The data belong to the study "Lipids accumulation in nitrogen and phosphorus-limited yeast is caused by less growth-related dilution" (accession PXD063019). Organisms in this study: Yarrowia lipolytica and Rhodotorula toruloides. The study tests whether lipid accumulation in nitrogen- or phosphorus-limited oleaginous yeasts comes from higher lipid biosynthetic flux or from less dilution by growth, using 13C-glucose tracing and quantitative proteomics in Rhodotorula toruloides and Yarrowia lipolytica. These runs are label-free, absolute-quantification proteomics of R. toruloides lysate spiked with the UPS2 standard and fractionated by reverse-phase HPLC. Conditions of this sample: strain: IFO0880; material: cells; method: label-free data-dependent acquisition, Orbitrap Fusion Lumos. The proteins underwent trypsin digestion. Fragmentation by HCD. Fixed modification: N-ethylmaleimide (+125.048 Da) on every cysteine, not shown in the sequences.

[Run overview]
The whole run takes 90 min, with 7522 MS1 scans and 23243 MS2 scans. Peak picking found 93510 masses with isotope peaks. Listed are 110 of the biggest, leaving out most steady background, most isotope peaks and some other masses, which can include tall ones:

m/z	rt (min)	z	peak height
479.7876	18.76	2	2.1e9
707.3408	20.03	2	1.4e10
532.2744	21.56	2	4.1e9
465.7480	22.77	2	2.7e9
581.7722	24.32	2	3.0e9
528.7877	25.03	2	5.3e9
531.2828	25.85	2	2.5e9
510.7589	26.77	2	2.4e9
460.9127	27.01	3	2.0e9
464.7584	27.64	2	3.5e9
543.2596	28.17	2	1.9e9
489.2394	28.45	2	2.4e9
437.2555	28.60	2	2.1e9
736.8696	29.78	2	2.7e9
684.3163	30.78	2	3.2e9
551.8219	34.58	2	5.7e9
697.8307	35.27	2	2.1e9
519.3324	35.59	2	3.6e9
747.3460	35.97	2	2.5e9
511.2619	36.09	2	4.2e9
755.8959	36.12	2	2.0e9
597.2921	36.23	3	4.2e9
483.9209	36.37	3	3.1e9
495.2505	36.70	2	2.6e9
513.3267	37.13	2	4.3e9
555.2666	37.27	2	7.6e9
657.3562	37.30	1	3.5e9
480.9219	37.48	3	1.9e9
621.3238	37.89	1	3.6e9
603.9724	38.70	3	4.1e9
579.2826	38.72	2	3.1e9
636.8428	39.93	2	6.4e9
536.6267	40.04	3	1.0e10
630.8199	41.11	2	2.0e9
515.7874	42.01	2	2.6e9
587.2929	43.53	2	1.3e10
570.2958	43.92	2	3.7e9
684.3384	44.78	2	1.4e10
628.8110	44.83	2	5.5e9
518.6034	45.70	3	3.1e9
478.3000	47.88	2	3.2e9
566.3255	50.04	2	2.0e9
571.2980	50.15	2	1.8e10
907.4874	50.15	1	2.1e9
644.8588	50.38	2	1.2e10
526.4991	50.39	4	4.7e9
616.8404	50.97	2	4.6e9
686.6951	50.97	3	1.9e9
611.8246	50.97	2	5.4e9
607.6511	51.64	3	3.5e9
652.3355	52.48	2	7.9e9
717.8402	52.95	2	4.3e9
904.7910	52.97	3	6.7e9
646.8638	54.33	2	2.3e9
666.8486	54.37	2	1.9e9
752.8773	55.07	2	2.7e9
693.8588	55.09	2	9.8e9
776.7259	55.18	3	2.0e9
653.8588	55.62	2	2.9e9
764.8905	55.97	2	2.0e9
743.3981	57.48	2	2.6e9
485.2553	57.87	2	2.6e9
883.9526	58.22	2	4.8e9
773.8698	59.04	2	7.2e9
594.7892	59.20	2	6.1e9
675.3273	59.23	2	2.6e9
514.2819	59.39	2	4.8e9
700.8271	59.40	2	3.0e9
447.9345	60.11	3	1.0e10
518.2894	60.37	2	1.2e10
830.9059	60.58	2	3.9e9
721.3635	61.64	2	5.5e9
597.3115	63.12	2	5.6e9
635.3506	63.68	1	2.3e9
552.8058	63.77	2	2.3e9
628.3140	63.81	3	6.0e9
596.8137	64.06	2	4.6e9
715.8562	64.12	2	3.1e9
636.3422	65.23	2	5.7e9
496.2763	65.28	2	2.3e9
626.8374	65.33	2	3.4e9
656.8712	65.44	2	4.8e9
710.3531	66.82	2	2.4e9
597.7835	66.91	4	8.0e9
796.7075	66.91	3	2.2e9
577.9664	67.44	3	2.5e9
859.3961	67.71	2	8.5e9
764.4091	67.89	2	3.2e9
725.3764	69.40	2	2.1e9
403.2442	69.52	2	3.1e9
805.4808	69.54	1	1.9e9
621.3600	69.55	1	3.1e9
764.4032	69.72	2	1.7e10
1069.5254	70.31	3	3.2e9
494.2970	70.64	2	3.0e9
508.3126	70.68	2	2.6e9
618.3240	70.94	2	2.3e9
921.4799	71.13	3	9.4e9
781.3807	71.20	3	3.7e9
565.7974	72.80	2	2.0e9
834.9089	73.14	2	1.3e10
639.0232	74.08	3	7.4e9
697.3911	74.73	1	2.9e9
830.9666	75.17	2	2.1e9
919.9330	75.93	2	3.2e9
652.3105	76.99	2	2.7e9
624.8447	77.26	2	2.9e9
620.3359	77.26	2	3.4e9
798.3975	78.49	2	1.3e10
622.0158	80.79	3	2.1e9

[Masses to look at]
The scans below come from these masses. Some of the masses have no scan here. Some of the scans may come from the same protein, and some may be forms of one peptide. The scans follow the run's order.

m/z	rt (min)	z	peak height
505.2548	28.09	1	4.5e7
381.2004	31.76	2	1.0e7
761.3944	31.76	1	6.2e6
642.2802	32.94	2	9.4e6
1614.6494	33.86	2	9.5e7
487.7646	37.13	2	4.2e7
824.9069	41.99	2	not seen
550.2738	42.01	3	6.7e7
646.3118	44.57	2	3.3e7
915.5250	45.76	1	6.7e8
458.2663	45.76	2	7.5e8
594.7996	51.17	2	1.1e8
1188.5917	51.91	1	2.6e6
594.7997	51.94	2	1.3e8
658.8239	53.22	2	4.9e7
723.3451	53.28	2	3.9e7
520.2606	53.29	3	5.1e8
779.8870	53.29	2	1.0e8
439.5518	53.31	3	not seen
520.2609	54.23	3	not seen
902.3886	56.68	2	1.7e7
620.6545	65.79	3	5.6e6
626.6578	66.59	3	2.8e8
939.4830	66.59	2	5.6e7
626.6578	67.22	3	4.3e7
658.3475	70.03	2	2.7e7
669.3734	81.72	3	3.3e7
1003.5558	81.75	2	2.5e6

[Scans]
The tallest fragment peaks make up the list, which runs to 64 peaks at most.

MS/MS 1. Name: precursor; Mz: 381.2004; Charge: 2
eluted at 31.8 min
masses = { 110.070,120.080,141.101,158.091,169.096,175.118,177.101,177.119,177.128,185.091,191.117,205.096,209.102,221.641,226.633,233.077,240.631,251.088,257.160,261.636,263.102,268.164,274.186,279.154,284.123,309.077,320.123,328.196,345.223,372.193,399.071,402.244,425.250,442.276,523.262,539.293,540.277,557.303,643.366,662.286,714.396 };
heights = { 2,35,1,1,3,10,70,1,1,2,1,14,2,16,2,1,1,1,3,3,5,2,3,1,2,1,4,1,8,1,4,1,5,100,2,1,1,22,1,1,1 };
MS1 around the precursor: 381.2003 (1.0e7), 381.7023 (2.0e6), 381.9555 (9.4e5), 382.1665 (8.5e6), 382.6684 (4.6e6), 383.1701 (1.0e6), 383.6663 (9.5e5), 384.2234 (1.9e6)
Match: GFDPAVR
Estimated probability: 85%
Other candidates: none
Assignments: y1 175.118; y2 274.186; y3 345.223; y4 442.276; y4++ 221.641; y5 557.303; y5++ 279.154; b2 205.096; b3 320.123; y1-NH3 158.091; y2-NH3 257.160; y3-NH3 328.196; y4-NH3 425.250; y5-H2O 539.293; y5-NH3 540.277; a2 177.101; precursor-H2O++ 372.193; internal PA-CO 141.101; internal PA 169.096; internal FD 263.102; internal PAV 268.164; internal DPA 284.123; imm F 120.080

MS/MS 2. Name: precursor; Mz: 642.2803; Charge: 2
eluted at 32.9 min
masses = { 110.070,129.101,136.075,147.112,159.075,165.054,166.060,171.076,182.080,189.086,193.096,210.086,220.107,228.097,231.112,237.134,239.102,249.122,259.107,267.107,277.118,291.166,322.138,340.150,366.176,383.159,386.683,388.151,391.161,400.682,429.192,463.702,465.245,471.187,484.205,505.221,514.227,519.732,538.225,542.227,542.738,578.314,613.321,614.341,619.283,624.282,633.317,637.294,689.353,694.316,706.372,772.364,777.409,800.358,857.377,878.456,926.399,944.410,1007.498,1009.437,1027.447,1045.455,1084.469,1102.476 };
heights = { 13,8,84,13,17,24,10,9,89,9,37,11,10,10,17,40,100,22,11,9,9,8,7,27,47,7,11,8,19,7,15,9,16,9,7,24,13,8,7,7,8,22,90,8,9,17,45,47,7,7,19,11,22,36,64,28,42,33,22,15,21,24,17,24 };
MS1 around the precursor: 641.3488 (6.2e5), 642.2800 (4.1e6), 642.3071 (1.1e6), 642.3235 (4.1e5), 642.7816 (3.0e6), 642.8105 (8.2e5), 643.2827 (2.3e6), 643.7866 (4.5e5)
Match: VHEVGDYGSTGY
Estimated probability: 99%
Other candidates: none
Assignments: y1 182.080; y2 239.102; y3 340.150; y5 484.205; b2 237.134; b3 366.176; b4 465.245; b6 637.294; b7 800.358; b7++ 400.682; b8 857.377; b8++ 429.192; b9 944.410; b10 1045.455; b11 1102.476; y3-H2O 322.138; b6-H2O 619.283; b9-H2O 926.399; b9-H2O++ 463.702; b10-H2O 1027.447; b10-H2O++ 514.227; b11-H2O 1084.469; b11-H2O++ 542.738; a7 772.364; internal TG 159.075; internal ST-H2O 171.076; internal ST 189.086; internal HE 267.107; imm H 110.070; imm Y 136.075

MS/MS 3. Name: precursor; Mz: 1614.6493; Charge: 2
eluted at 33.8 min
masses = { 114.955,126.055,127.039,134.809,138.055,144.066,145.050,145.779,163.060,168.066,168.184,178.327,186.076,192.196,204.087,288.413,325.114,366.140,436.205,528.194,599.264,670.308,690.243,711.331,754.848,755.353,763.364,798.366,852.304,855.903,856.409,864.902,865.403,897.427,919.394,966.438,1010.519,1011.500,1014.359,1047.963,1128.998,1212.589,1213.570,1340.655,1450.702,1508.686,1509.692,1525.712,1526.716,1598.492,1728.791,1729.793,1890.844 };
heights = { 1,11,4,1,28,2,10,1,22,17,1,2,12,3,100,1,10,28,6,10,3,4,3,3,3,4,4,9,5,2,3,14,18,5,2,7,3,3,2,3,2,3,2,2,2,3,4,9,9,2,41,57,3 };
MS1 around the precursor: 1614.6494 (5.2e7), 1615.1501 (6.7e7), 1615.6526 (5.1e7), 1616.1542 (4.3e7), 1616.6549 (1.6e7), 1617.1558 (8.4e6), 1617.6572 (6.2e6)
Match: AN(+1702.58)QSDLVQAYSSDK
Estimated probability: 90%
Other candidates: none
Assignments: y4 436.205; y5 599.264; y6 670.308; y7 798.366; y8 897.427; y9 1010.519; y11 1212.589; y12 1340.655; b8 856.409; b7-NH3 711.331; ox HexNAc fragment 138.055; ox HexNAc fragment 144.066; ox HexNAc-2H2O 168.066; ox HexNAc-H2O 186.076; ox HexNAc 204.087; ox HexHexNAc 366.140; ox Hex2HexNAc 528.194; Y0++ 763.364; Y1++ 864.902; Y2++ 966.438; Y0 1525.712; Y1 1728.791; Y1++ M+1 865.403; Y0 M+1 1526.716; Y1 M+1 1729.793

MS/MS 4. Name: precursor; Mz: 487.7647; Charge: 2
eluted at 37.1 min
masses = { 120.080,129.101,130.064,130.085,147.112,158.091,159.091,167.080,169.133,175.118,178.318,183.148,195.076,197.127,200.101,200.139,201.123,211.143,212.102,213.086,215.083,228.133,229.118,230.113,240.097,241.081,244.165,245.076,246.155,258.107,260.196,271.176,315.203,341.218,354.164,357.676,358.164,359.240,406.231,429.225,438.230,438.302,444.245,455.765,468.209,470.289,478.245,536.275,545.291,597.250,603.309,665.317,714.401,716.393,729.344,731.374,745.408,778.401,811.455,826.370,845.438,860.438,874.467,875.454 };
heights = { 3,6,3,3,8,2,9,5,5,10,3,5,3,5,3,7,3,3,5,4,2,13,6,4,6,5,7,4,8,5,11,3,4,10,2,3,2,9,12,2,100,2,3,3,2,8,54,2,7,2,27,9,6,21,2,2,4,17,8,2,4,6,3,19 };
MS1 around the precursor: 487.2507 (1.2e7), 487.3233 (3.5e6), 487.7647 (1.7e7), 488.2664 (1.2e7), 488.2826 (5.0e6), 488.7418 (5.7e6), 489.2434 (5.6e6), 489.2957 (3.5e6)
Match: VPLEM(+15.99)IEK
Estimated probability: 98%
Other candidates: none
Assignments: y1 147.112; y4 536.275; y5 665.317; y6 778.401; y7 875.454; y7++ 438.230; b2 197.127; y1-H2O 129.101; y1-NH3 130.085; y6-CH4SO 714.401; y7-CH4SO 811.455; y7-CH4SO++ 406.231; y7-H2O++ 429.225; a2 169.133; precursor-CH4SO++ 455.765; internal PLEM(+15.99)IE 729.344
Likely also present: QELDELAR/2 at m/z 487.25, with y1 175.118; y2 246.155; b2 258.107; y3 359.240; y5 603.309; y6 716.393; y7 845.438

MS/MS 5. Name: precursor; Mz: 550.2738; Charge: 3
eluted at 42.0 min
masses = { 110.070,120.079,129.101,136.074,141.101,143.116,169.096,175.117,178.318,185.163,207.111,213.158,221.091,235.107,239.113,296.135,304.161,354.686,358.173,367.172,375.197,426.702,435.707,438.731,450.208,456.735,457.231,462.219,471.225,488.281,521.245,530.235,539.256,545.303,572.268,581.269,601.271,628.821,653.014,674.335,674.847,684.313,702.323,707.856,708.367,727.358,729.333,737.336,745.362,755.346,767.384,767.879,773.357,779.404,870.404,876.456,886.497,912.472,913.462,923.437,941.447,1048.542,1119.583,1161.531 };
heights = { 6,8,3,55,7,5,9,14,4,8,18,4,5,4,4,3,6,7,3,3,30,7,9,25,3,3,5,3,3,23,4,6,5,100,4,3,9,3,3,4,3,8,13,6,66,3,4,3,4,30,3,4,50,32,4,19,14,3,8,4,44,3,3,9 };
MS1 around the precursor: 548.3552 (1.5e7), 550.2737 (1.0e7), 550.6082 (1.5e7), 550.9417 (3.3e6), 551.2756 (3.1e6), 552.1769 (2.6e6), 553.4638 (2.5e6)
Match: SFSAHATAPAYGLAER
Estimated probability: 99%
Other candidates: none
Assignments: y1 175.117; y2 304.161; y3 375.197; y4 488.281; y5 545.303; y6 708.367; y6++ 354.686; y7 779.404; y8 876.456; y8++ 438.731; y10 1048.542; y11 1119.583; y12++ 628.821; y14++ 707.856; b2 235.107; b5 530.235; b6 601.271; b7 702.323; b8 773.357; b9 870.404; b9++ 435.707; b10 941.447; b10++ 471.225; b12 1161.531; b12++ 581.269; y3-NH3 358.173; b7-H2O 684.313; b8-H2O 755.346; b9-H2O++ 426.702; b10-H2O 923.437; b10-H2O++ 462.219; b12-H2O++ 572.268; a2 207.111; a8 745.362; internal AP-CO 141.101; internal AP 169.096; internal YG 221.091; internal SAH 296.135; internal SAHA 367.172; imm H 110.070; imm F 120.079; imm Y 136.074

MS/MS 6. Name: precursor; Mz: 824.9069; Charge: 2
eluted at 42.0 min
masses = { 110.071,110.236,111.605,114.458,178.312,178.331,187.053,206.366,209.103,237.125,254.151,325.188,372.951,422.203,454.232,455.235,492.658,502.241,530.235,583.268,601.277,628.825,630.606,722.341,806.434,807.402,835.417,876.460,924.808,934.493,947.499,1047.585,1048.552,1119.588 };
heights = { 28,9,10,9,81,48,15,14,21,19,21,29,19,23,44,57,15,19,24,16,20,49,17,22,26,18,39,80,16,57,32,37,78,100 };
Same neutral mass as scan 5, in a different charge state and at about the same time. Recurring here: scan 5's b5, b6, y8, y10, y11 and y12++.
Match: SFSAHATAPAYGLAER
Estimated probability: 90%
Other candidates: none
Assignments: y8 876.460; y9 947.499; y10 1048.552; y11 1119.588; y12++ 628.825; b5 530.235; b6 601.277; b6-H2O 583.268; a5 502.241; imm H 110.071

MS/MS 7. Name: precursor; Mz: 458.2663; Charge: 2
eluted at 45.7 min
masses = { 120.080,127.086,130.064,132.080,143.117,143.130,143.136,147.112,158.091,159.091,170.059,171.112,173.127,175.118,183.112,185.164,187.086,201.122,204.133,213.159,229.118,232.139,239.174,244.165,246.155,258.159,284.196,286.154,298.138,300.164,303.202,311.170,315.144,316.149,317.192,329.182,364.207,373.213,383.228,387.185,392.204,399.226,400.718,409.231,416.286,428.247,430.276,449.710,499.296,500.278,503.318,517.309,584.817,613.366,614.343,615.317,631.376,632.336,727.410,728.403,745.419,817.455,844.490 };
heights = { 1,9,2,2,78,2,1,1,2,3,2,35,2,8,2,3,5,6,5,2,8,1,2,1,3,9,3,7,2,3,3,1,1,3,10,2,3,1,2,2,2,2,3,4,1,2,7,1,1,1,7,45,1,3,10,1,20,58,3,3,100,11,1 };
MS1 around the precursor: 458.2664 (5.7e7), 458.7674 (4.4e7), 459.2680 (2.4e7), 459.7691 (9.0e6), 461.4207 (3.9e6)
Match: AVLDSLAAR
Estimated probability: 99%
Other candidates: none
Assignments: y1 175.118; y2 246.155; y3 317.192; y4 430.276; y5 517.309; y6 632.336; y7 745.419; y7++ 373.213; y8 844.490; b2 171.112; b3 284.196; b4 399.226; y1-NH3 158.091; y3-NH3 300.164; y5-H2O 499.296; y5-NH3 500.278; y7-H2O 727.410; y7-H2O++ 364.207; a2 143.117; internal SL-CO 173.127; internal SL-H2O 183.112; internal VL-CO 185.164; internal SL 201.122; internal VL 213.159; internal LD 229.118; internal LDS-H2O 298.138; internal LDS 316.149; internal DSLA 387.185
Likely also present: VWQSLVGK/2 at m/z 458.77, with y1 147.112; y2 204.133; b2 286.154; y3 303.202; y4 416.286; y5 503.318; y6 631.376; y7 817.455

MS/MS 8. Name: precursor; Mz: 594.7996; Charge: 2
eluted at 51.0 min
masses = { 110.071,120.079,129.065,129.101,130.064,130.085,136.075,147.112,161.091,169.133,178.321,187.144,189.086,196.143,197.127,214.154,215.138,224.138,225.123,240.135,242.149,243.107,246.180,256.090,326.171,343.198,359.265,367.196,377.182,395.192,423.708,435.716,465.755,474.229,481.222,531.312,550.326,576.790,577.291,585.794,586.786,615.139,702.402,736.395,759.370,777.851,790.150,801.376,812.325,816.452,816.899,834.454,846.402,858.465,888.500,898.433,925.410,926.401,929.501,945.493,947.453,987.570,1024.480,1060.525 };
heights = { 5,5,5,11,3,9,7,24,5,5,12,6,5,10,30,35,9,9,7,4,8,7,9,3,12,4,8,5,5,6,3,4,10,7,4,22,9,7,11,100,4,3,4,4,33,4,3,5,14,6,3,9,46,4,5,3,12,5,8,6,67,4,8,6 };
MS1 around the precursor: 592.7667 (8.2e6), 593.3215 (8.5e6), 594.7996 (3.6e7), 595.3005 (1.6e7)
Match: QLTSCGDLVK
Estimated probability: 99%
Other candidates: none
Assignments: y1 147.112; y2 246.180; y3 359.265; y5 531.312; y6 759.370; y7 846.402; y7++ 423.708; y8 947.453; y8++ 474.229; y9 1060.525; b2 242.149; b3 343.198; y1-H2O 129.101; y1-NH3 130.085; b2-H2O 224.138; b2-NH3 225.123; b3-NH3 326.171; b7-H2O 812.325; b8-H2O 925.410; b8-NH3 926.401; b9-H2O 1024.480; a2 214.154; precursor-H2O++ 585.794; internal TS-CO 161.091; internal LT-CO 187.144; internal TS 189.086; internal LT-H2O 197.127; internal LT 215.138

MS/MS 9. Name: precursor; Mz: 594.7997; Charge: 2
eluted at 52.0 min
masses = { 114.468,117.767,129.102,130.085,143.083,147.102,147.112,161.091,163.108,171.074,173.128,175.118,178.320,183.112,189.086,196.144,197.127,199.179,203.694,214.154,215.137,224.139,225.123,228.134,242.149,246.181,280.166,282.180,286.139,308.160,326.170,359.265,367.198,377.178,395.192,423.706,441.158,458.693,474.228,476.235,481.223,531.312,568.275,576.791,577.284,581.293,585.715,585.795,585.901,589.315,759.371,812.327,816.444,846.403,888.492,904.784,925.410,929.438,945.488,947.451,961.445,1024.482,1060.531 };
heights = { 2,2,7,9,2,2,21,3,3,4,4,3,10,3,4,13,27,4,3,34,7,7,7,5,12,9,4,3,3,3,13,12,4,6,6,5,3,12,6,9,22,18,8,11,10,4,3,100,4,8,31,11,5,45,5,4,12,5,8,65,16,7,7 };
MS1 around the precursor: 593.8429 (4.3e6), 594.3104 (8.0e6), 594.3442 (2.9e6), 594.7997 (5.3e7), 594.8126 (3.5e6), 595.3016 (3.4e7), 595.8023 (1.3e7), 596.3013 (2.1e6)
Same precursor as scan 8. The peaks in common include scan 8's y3, y5, y6, y7, y7++, y8, y8++ and y9.
Match: QLTSCGDLVK
Estimated probability: 99%
Other candidates: none
Assignments: y1 147.112; y2 246.181; y3 359.265; y5 531.312; y6 759.371; y7 846.403; y7++ 423.706; y8 947.451; y8++ 474.228; y9 1060.531; b2 242.149; y1-H2O 129.102; y1-NH3 130.085; y8-H2O 929.438; b2-H2O 224.139; b2-NH3 225.123; b3-NH3 326.170; b7-H2O 812.327; b8-H2O 925.410; b9-H2O 1024.482; a2 214.154; precursor-H2O++ 585.795; internal TS-CO 161.091; internal TS 189.086; internal LT-H2O 197.127; internal LT 215.137; internal GDL 286.139

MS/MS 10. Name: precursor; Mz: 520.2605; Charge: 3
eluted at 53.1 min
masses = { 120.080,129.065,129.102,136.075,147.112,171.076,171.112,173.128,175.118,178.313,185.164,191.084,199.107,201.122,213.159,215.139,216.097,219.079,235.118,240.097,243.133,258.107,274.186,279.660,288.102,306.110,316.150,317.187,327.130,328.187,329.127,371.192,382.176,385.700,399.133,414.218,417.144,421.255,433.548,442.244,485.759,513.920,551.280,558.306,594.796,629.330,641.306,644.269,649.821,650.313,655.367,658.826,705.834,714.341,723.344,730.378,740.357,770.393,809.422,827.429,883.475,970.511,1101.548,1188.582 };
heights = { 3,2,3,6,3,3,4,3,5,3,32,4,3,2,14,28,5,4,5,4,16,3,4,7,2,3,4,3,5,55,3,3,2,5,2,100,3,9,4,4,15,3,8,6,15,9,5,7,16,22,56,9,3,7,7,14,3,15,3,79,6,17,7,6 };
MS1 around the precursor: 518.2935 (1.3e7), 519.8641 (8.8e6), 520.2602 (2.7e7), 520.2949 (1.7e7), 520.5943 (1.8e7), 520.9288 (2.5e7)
Match: IEQSMSLDPHFVR
Estimated probability: 99%
Other candidates: none
Assignments: y1 175.118; y2 274.186; y3 421.255; y4++ 279.660; y5 655.367; y5++ 328.187; y6 770.393; y6++ 385.700; y7 883.475; y7++ 442.244; y8 970.511; y8++ 485.759; y9 1101.548; y9++ 551.280; y10 1188.582; y10++ 594.796; y11++ 658.826; y12++ 723.344; b2 243.133; b3 371.192; y11-H2O++ 649.821; y11-NH3++ 650.313; y12-H2O++ 714.341; a2 215.139; internal SL-CO 173.128; internal SM-CO 191.084; internal SL 201.122; internal QS 216.097; internal SM 219.079; internal PH 235.118; internal EQ-H2O 240.097; internal EQ 258.107; internal SMS-H2O 288.102; internal SMS 306.110; internal SLD 316.150; imm F 120.080

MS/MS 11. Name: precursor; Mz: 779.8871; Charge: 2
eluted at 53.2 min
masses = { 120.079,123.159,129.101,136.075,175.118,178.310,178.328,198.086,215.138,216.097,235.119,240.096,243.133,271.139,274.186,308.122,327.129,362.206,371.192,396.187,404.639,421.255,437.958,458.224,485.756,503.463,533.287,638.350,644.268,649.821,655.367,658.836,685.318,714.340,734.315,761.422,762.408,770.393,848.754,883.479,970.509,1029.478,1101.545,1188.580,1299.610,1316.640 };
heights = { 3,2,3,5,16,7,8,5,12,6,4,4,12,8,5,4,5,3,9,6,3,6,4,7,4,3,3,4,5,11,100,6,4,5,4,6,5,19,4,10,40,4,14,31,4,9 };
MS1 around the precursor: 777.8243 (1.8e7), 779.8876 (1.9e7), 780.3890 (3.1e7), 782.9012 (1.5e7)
Same neutral mass as scan 10, at another charge and at about the same time. Recurring here: scan 10's y3, y5, y6, y7, y8, y8++, y9 and y10.
Match: IEQSMSLDPHFVR
Estimated probability: 99%
Other candidates: none
Assignments: y1 175.118; y2 274.186; y3 421.255; y5 655.367; y6 770.393; y7 883.479; y8 970.509; y8++ 485.756; y9 1101.545; y10 1188.580; y11 1316.640; b2 243.133; b3 371.192; b4 458.224; y11-NH3 1299.610; y11-H2O++ 649.821; y12-H2O++ 714.340; a2 215.138; internal QS-H2O 198.086; internal QS 216.097; internal PH 235.119; imm F 120.079

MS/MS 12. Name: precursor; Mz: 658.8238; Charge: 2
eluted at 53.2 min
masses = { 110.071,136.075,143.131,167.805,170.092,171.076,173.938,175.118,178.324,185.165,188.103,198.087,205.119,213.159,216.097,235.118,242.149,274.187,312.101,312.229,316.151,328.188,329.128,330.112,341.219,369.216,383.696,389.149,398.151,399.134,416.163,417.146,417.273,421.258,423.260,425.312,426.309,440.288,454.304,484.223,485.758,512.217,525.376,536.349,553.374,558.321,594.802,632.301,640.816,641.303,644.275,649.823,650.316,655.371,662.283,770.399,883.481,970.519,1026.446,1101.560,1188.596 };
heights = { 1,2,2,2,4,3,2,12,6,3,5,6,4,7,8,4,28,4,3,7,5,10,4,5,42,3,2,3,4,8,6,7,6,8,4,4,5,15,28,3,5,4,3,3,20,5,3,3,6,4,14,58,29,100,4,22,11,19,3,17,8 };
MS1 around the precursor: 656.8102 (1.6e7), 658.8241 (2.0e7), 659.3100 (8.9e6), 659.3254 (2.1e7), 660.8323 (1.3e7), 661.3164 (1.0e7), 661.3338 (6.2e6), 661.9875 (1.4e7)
Compared with scan 11, the neutral mass is about 242.13 Da lighter. Shared peaks include scan 11's y3, y5, y6, y7, y8, y8++, y9 and y10. Shifted by that mass: scan 11's b4 to 216.097 (b2 here).
Match: QSMSLDPHFVR
Estimated probability: 99%
Other candidates: none
Assignments: y1 175.118; y2 274.187; y3 421.258; y4 558.321; y5 655.371; y5++ 328.188; y6 770.399; y7 883.481; y8 970.519; y8++ 485.758; y9 1101.560; y10 1188.596; y10++ 594.802; b2 216.097; b6 662.283; b2-H2O 198.087; b3-H2O 329.128; b3-NH3 330.112; b4-H2O 416.163; b4-NH3 417.146; b6-H2O 644.275; b9-NH3 1026.446; a2 188.103; precursor-H2O++ 649.823; precursor-NH3++ 650.316; internal PH 235.118; internal SLD 316.151; imm H 110.071

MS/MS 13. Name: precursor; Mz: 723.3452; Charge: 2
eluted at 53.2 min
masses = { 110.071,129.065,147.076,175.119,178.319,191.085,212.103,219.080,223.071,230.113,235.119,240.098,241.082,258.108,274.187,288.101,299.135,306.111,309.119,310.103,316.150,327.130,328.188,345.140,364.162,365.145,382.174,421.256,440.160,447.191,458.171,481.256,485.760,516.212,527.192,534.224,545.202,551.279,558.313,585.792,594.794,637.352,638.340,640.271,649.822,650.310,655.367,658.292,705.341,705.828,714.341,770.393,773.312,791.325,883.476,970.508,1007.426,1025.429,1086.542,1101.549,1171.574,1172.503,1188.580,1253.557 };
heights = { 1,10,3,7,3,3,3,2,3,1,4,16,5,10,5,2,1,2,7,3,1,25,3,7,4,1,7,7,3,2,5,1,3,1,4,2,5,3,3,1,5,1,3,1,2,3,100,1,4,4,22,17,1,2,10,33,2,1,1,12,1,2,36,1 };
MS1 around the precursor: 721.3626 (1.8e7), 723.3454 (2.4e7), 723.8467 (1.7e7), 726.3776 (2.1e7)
Compared with scan 11, this peptide measures about 113.08 Da lighter. The two peak together, so the shorter may have broken off the longer in the ion source. Shared peaks include scan 11's y3, y5, y6, y7, y8, y8++, y9 and y10. Shifted by that mass: scan 11's b3 to 258.108 (b2 here), b4 to 345.140 (b3 here).
Match: EQSMSLDPHFVR
Estimated probability: 99%
Other candidates: none
Assignments: y1 175.119; y2 274.187; y3 421.256; y4 558.313; y5 655.367; y6 770.393; y7 883.476; y8 970.508; y8++ 485.760; y9 1101.549; y9++ 551.279; y10 1188.580; y10++ 594.794; b2 258.108; b3 345.140; b7 791.325; b9 1025.429; b10 1172.503; y5-NH3 638.340; y10-H2O++ 585.792; y11-H2O++ 649.822; y11-NH3++ 650.310; b2-H2O 240.098; b2-NH3 241.082; b3-H2O 327.130; b4-H2O 458.171; b5-H2O 545.202; b6-H2O 658.292; b7-H2O 773.312; b9-H2O 1007.426; b11-H2O 1253.557; a2 230.113; precursor-H2O++ 714.341; internal SM-CO 191.085; internal SM 219.080; internal PH 235.119; internal SMS-H2O 288.101; internal SMS 306.111; internal SLD 316.150; internal MSLD 447.191; internal PHFV 481.256; imm H 110.071

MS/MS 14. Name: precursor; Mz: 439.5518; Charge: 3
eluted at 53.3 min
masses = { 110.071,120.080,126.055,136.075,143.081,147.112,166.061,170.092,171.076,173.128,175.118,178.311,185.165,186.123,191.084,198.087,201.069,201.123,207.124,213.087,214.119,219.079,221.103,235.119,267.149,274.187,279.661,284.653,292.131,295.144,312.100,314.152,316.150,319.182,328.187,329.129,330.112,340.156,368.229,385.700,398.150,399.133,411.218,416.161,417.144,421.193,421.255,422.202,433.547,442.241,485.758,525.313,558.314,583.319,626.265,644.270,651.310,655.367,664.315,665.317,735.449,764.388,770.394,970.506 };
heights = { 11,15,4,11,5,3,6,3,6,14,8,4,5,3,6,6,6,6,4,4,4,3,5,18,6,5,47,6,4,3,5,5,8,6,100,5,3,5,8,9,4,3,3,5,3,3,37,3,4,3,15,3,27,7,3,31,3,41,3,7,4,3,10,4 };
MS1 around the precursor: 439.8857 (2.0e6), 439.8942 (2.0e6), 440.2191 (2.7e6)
The same neutral mass as scan 12, in a different charge state and at about the same time. The peaks in common include that scan's y2, y3, y4, y5, y5++, y6, y8 and y8++.
Match: QSMSLDPHFVR
Estimated probability: 99%
Other candidates: none
Assignments: y1 175.118; y2 274.187; y3 421.255; y4 558.314; y4++ 279.661; y5 655.367; y5++ 328.187; y6 770.394; y6++ 385.700; y7++ 442.241; y8 970.506; y8++ 485.758; b2-H2O 198.087; b3-H2O 329.129; b3-NH3 330.112; b4-H2O 416.161; b4-NH3 417.144; b6-H2O 644.270; precursor-H2O+++ 433.547; internal SL-CO 173.128; internal SM-CO 191.084; internal SM-H2O 201.069; internal SL 201.123; internal PH-CO 207.124; internal DP 213.087; internal SM 219.079; internal PH 235.119; internal SLD 316.150; imm H 110.071; imm F 120.080

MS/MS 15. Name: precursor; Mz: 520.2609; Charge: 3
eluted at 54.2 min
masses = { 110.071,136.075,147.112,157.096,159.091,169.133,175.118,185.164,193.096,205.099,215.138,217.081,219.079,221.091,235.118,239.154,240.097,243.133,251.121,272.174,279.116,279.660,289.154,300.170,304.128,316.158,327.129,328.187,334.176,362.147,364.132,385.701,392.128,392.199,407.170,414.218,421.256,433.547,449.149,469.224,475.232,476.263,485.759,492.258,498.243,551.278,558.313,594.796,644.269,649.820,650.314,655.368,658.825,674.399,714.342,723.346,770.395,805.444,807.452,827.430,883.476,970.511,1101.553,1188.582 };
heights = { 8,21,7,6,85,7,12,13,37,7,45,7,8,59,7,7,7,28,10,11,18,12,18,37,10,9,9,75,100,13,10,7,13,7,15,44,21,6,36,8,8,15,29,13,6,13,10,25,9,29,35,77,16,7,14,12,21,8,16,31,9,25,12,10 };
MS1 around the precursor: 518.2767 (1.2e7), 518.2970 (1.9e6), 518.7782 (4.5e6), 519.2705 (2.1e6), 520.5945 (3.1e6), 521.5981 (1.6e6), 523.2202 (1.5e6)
The same precursor as scan 10. Shared peaks include that scan's y8, y8++, y9, y9++, y10, y10++, y11++ and y12++.
Match: IEQSMSLDPHFVR
Estimated probability: 99%
Other candidates: none
Assignments: y1 175.118; y3 421.256; y4 558.313; y4++ 279.660; y5 655.368; y5++ 328.187; y6 770.395; y6++ 385.701; y7 883.476; y8 970.511; y8++ 485.759; y9 1101.553; y9++ 551.278; y10 1188.582; y10++ 594.796; y11++ 658.825; y12++ 723.346; b2 243.133; y11-H2O++ 649.820; y11-NH3++ 650.314; y12-H2O++ 714.342; a2 215.138; internal SM 219.079; internal PH 235.118; imm H 110.071

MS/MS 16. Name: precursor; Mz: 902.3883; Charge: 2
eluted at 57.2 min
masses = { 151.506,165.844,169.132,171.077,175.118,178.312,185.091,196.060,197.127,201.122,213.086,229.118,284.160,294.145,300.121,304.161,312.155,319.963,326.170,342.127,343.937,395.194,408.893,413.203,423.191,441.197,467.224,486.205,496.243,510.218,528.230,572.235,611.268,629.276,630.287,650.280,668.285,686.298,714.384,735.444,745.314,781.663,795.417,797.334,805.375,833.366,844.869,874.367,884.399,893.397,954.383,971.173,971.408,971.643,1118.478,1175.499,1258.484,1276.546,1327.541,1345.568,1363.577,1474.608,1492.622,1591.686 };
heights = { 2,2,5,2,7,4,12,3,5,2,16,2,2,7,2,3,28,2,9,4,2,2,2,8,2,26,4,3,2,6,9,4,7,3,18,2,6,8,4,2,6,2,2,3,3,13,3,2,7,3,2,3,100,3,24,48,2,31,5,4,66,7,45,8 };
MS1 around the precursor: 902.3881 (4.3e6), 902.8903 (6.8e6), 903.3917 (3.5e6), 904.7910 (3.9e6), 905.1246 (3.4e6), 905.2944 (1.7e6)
Match: DPVESTGFPEDYYER
Estimated probability: 99%
Other candidates: none
Assignments: y1 175.118; y2 304.161; y3 467.224; y4 630.287; y5 745.314; y7 971.408; y7++ 486.205; y8 1118.478; y9 1175.499; y10 1276.546; y11 1363.577; y12 1492.622; y13 1591.686; y14++ 844.869; b2 213.086; b3 312.155; b4 441.197; b5 528.230; b6 629.276; b7 686.298; b8 833.366; y7-NH3 954.383; y11-H2O 1345.568; y12-H2O 1474.608; b3-H2O 294.145; b4-H2O 423.191; b5-H2O 510.218; b6-H2O 611.268; b7-H2O 668.285; a2 185.091; a3 284.160; a4 413.203; a8 805.375; internal PV-CO 169.132; internal PV 197.127; internal VE-CO 201.122; internal VE 229.118; internal PVE 326.170; internal PED 342.127

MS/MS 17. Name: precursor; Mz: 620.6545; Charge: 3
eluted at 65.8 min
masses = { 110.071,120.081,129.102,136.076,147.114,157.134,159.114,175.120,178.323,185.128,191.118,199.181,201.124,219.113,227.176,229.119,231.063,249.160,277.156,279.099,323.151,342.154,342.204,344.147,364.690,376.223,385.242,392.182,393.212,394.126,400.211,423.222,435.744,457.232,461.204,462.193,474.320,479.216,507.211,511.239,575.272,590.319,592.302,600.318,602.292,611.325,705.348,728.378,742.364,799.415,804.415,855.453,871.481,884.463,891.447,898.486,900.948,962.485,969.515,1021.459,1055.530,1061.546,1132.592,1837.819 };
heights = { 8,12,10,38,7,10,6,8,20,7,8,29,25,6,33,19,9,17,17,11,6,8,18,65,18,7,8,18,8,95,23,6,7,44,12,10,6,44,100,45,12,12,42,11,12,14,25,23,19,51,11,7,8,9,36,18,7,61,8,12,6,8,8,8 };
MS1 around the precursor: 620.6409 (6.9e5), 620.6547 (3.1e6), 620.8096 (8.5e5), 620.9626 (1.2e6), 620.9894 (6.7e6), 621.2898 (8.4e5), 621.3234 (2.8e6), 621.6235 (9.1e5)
Match: KGD(-18.01)GFLQAVASVDDVTQK
Estimated probability: 80%
Other candidates: none
Assignments: y1 147.114; y3 376.223; y5 590.319; y6 705.348; y7 804.415; y8 891.447; y9 962.485; y10 1061.546; y11 1132.592; b6 600.318; b7 728.378; b7++ 364.690; b8 799.415; b8++ 400.211; b9 898.486; b10 969.515; y1-H2O 129.102; imm F 120.081

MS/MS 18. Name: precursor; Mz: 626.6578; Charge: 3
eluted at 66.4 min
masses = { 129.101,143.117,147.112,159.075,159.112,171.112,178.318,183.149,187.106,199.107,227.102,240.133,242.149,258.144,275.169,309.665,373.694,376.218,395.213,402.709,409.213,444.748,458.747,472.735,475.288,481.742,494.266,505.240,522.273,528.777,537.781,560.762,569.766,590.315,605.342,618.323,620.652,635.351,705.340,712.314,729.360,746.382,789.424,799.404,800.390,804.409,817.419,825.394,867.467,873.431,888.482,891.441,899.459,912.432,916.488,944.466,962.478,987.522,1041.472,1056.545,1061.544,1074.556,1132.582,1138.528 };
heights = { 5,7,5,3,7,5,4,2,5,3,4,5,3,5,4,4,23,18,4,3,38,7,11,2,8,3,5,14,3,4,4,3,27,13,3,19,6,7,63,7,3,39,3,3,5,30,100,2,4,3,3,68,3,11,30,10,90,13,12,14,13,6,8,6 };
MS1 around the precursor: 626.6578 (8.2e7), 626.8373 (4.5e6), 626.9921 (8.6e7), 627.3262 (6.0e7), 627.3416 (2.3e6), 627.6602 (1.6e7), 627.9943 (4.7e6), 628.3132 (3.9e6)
Match: KGDGFLQAVASVDDVTQK
Estimated probability: 99%
Other candidates: none
Assignments: y1 147.112; y2 275.169; y3 376.218; y4 475.288; y5 590.315; y6 705.340; y7 804.409; y7++ 402.709; y8 891.441; y9 962.478; y9++ 481.742; y10 1061.544; y11 1132.582; b5 505.240; b6 618.323; b6++ 309.665; b7 746.382; b7++ 373.694; b8 817.419; b8++ 409.213; b9 916.488; b9++ 458.747; b10 987.522; b10++ 494.266; b11 1074.556; b11++ 537.781; y1-H2O 129.101; y2-NH3 258.144; y8-H2O 873.431; y9-H2O 944.466; y9-H2O++ 472.735; y10-H2O++ 522.273; b7-NH3 729.360; b8-H2O 799.404; b8-NH3 800.390; b9-NH3 899.459; b11-H2O 1056.545; b11-H2O++ 528.777; a8 789.424; precursor-H2O+++ 620.652; internal AV-CO 143.117; internal AS 159.075; internal SV-CO 159.112; internal AV 171.112; internal SV 187.106; internal LQ 242.149

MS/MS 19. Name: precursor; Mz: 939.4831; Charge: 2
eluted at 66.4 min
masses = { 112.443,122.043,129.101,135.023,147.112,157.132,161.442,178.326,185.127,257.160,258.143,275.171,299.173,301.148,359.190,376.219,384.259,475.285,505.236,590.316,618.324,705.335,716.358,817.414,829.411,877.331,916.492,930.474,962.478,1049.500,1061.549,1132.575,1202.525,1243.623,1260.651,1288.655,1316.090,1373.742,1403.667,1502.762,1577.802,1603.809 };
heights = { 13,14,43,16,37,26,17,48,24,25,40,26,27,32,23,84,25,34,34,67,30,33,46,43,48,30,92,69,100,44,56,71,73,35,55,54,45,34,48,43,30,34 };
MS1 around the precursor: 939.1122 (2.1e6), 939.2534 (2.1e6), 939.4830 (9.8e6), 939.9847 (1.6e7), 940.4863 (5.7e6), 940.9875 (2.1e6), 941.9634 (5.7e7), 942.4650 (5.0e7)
Same neutral mass as scan 18, in a different charge state and at about the same time. Recurring here: scan 18's y2, y3, y4, y5, y6, y9, y10 and y11.
Match: KGDGFLQAVASVDDVTQK
Estimated probability: 99%
Other candidates: none
Assignments: y1 147.112; y2 275.171; y3 376.219; y4 475.285; y5 590.316; y6 705.335; y9 962.478; y10 1061.549; y11 1132.575; y12 1260.651; y13 1373.742; y15 1577.802; b3 301.148; b5 505.236; b6 618.324; b8 817.414; b9 916.492; b13 1288.655; b14 1403.667; b15 1502.762; b16 1603.809; y1-H2O 129.101; y2-H2O 257.160; y2-NH3 258.143; y3-NH3 359.190; y12-NH3 1243.623; precursor-H2O++ 930.474; internal QAV 299.173

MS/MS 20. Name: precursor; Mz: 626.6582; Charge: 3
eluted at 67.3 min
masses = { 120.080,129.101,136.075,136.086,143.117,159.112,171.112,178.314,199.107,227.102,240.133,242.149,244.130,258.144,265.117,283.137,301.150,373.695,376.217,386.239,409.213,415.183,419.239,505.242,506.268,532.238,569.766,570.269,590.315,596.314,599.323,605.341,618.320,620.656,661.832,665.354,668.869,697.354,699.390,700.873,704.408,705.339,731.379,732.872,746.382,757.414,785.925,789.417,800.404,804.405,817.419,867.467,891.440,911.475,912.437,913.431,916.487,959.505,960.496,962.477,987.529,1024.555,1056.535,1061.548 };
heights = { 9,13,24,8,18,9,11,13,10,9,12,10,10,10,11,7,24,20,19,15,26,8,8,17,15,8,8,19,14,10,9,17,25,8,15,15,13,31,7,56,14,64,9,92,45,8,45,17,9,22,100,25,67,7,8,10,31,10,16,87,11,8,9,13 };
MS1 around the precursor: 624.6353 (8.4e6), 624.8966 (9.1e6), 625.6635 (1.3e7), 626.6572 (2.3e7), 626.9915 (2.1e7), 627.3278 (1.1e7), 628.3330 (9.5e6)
Same neutral mass as scan 19, at another charge. Recurring here: scan 19's b6, b8, b9, y3, y5, y6, y9 and y10.
Match: KGDGFLQAVASVDDVTQK
Estimated probability: 99%
Other candidates: none
Assignments: y3 376.217; y5 590.315; y6 705.339; y7 804.405; y8 891.440; y9 962.477; y10 1061.548; y15++ 789.417; b3 301.150; b5 505.242; b6 618.320; b7 746.382; b7++ 373.695; b8 817.419; b8++ 409.213; b9 916.487; b10 987.529; y1-H2O 129.101; y2-NH3 258.144; b3-H2O 283.137; b11-H2O 1056.535; precursor-H2O+++ 620.656; internal AV-CO 143.117; internal AV 171.112; internal LQ 242.149; imm F 120.080

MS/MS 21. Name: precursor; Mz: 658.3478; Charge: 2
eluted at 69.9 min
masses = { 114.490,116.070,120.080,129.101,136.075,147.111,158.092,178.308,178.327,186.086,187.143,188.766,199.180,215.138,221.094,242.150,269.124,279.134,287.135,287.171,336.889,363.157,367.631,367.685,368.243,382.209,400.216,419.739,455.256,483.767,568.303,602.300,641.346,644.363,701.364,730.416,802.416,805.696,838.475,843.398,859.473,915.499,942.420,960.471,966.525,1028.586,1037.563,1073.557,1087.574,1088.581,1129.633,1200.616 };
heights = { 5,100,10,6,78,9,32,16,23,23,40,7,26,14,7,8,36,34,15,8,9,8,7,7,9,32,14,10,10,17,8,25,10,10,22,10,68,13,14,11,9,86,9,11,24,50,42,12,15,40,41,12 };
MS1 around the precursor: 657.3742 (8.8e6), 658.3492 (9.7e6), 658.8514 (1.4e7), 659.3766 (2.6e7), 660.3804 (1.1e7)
Match: LGAVESPLAAGAYP
Estimated probability: 85%
Other candidates: none
Assignments: y1 116.070; y2 279.134; b3 242.150; b9 838.475; b11 966.525; b12 1037.563; b13 1200.616; imm Y 136.075

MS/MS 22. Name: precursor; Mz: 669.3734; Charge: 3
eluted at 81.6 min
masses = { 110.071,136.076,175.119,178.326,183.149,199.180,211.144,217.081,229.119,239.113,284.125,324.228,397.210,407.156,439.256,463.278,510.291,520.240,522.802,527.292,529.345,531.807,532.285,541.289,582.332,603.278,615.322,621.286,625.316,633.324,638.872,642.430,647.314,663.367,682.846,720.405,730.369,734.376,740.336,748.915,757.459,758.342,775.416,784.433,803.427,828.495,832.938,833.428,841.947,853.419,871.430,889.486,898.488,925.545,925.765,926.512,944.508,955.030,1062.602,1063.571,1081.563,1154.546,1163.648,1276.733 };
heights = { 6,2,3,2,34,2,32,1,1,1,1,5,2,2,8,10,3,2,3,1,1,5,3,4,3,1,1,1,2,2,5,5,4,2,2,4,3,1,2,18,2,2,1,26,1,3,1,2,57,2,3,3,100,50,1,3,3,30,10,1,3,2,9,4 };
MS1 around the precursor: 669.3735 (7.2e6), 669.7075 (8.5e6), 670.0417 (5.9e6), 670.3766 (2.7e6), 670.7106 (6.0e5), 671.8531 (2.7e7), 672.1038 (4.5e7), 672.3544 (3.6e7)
Match: PLIDAGYLTHPADIQILR
Estimated probability: 99%
Other candidates: none
Assignments: y1 175.119; y4 529.345; y5 642.430; y6 757.459; y7 828.495; y8 925.545; y8++ 463.278; y9 1062.602; y9++ 531.807; y10 1163.648; y10++ 582.332; y11 1276.733; y11++ 638.872; y12++ 720.405; y13++ 748.915; y14++ 784.433; y15++ 841.947; y16++ 898.488; y17++ 955.030; b2 211.144; b3 324.228; b4 439.256; b5 510.291; b9 944.508; b10 1081.563; b10++ 541.289; b13++ 682.846; y9-H2O++ 522.802; y15-H2O++ 832.938; y15-NH3++ 833.428; y16-H2O++ 889.486; b10-H2O++ 532.285; a2 183.149; precursor-H2O+++ 663.367; internal ID 229.119; internal TH 239.113; internal PAD 284.125; internal PADI 397.210; internal DAGY 407.156; imm H 110.071; imm Y 136.076

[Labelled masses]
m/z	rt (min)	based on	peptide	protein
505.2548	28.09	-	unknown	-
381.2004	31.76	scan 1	GFDPAVR	BY PROTMAP: gi|472584915|gb|EMS22490.1| HAD-superfamily hydrolase, subfamily IIB [Rhodosporidium toruloides NP11] gi|647400949|emb|CDR46822.1| RHTO0S13e02256g1_1 [Rhodosporidium toruloides] (A0A0K3CQJ0)
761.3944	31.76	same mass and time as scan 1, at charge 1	GFDPAVR	BY PROTMAP: gi|472584915|gb|EMS22490.1| HAD-superfamily hydrolase, subfamily IIB [Rhodosporidium toruloides NP11] gi|647400949|emb|CDR46822.1| RHTO0S13e02256g1_1 [Rhodosporidium toruloides] (A0A0K3CQJ0)
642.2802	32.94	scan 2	VHEVGDYGSTGY	phenylalanine--tRNA ligase (A0A0K3CE56)
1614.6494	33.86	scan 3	AN(+1702.58)QSDLVQAYSSDK	GMC oxidoreductase (A0A0K3CVN5)
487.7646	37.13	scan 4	VPLEM(+15.99)IEK	phenylalanine--tRNA ligase (A0A0K3CE56)
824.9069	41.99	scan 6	SFSAHATAPAYGLAER	GMC oxidoreductase (A0A0K3CVN5)
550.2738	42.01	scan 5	SFSAHATAPAYGLAER	GMC oxidoreductase (A0A0K3CVN5)
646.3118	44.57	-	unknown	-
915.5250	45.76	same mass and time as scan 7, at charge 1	AVLDSLAAR	phenylalanine--tRNA ligase (A0A0K3CE56)
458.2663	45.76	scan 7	AVLDSLAAR	phenylalanine--tRNA ligase (A0A0K3CE56)
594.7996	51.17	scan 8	QLTSCGDLVK	BY PROTMAP: gi|472584915|gb|EMS22490.1| HAD-superfamily hydrolase, subfamily IIB [Rhodosporidium toruloides NP11] gi|647400949|emb|CDR46822.1| RHTO0S13e02256g1_1 [Rhodosporidium toruloides] (A0A0K3CQJ0)
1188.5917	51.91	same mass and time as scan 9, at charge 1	QLTSCGDLVK	BY PROTMAP: gi|472584915|gb|EMS22490.1| HAD-superfamily hydrolase, subfamily IIB [Rhodosporidium toruloides NP11] gi|647400949|emb|CDR46822.1| RHTO0S13e02256g1_1 [Rhodosporidium toruloides] (A0A0K3CQJ0)
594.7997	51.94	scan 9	QLTSCGDLVK	BY PROTMAP: gi|472584915|gb|EMS22490.1| HAD-superfamily hydrolase, subfamily IIB [Rhodosporidium toruloides NP11] gi|647400949|emb|CDR46822.1| RHTO0S13e02256g1_1 [Rhodosporidium toruloides] (A0A0K3CQJ0)
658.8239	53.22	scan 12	QSMSLDPHFVR	BY PROTMAP: gi|472584915|gb|EMS22490.1| HAD-superfamily hydrolase, subfamily IIB [Rhodosporidium toruloides NP11] gi|647400949|emb|CDR46822.1| RHTO0S13e02256g1_1 [Rhodosporidium toruloides] (A0A0K3CQJ0)
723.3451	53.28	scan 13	EQSMSLDPHFVR	BY PROTMAP: gi|472584915|gb|EMS22490.1| HAD-superfamily hydrolase, subfamily IIB [Rhodosporidium toruloides NP11] gi|647400949|emb|CDR46822.1| RHTO0S13e02256g1_1 [Rhodosporidium toruloides] (A0A0K3CQJ0)
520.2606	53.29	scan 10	IEQSMSLDPHFVR	BY PROTMAP: gi|472584915|gb|EMS22490.1| HAD-superfamily hydrolase, subfamily IIB [Rhodosporidium toruloides NP11] gi|647400949|emb|CDR46822.1| RHTO0S13e02256g1_1 [Rhodosporidium toruloides] (A0A0K3CQJ0)
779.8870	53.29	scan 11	IEQSMSLDPHFVR	BY PROTMAP: gi|472584915|gb|EMS22490.1| HAD-superfamily hydrolase, subfamily IIB [Rhodosporidium toruloides NP11] gi|647400949|emb|CDR46822.1| RHTO0S13e02256g1_1 [Rhodosporidium toruloides] (A0A0K3CQJ0)
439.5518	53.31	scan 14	QSMSLDPHFVR	BY PROTMAP: gi|472584915|gb|EMS22490.1| HAD-superfamily hydrolase, subfamily IIB [Rhodosporidium toruloides NP11] gi|647400949|emb|CDR46822.1| RHTO0S13e02256g1_1 [Rhodosporidium toruloides] (A0A0K3CQJ0)
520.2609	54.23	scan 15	IEQSMSLDPHFVR	BY PROTMAP: gi|472584915|gb|EMS22490.1| HAD-superfamily hydrolase, subfamily IIB [Rhodosporidium toruloides NP11] gi|647400949|emb|CDR46822.1| RHTO0S13e02256g1_1 [Rhodosporidium toruloides] (A0A0K3CQJ0)
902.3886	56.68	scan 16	DPVESTGFPEDYYER	phenylalanine--tRNA ligase (A0A0K3CE56)
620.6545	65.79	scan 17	KGD(-18.01)GFLQAVASVDDVTQK (uncertain)	phenylalanine--tRNA ligase (A0A0K3CE56), if the peptide is right
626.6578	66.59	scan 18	KGDGFLQAVASVDDVTQK	phenylalanine--tRNA ligase (A0A0K3CE56)
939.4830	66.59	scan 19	KGDGFLQAVASVDDVTQK	phenylalanine--tRNA ligase (A0A0K3CE56)
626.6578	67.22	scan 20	KGDGFLQAVASVDDVTQK	phenylalanine--tRNA ligase (A0A0K3CE56)
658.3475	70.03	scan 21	LGAVESPLAAGAYP	BY PROTMAP: gi|472584915|gb|EMS22490.1| HAD-superfamily hydrolase, subfamily IIB [Rhodosporidium toruloides NP11] gi|647400949|emb|CDR46822.1| RHTO0S13e02256g1_1 [Rhodosporidium toruloides] (A0A0K3CQJ0)
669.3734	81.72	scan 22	PLIDAGYLTHPADIQILR	GMC oxidoreductase (A0A0K3CVN5)
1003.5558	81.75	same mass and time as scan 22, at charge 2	PLIDAGYLTHPADIQILR	GMC oxidoreductase (A0A0K3CVN5)

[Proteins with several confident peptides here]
- Scans 1, 8, 9, 10, 11, 12, 13, 14, 15 and 21: 6 peptides of BY PROTMAP: gi|472584915|gb|EMS22490.1| HAD-superfamily hydrolase, subfamily IIB [Rhodosporidium toruloides NP11] gi|647400949|emb|CDR46822.1| RHTO0S13e02256g1_1 [Rhodosporidium toruloides] (FGENESH: predicted gene_16.150, A0A0K3CQJ0). These scans cover residues 104-113, 137-149, 189-195 and 355-368 of its 368 residues.
- Scans 2, 4, 7, 16, 18, 19 and 20: 5 peptides of phenylalanine--tRNA ligase (FGENESH: predicted gene_2.491, A0A0K3CE56). These scans cover residues 67-75, 150-167, 309-323, 327-338 and 511-518 of its 524 residues. Scan 17 may belong here too.
- Scans 3, 5, 6 and 22: 3 peptides of GMC oxidoreductase (FGENESH: predicted gene_17.90, A0A0K3CVN5). These scans cover residues 435-448, 518-535 and 622-637 of its 715 residues.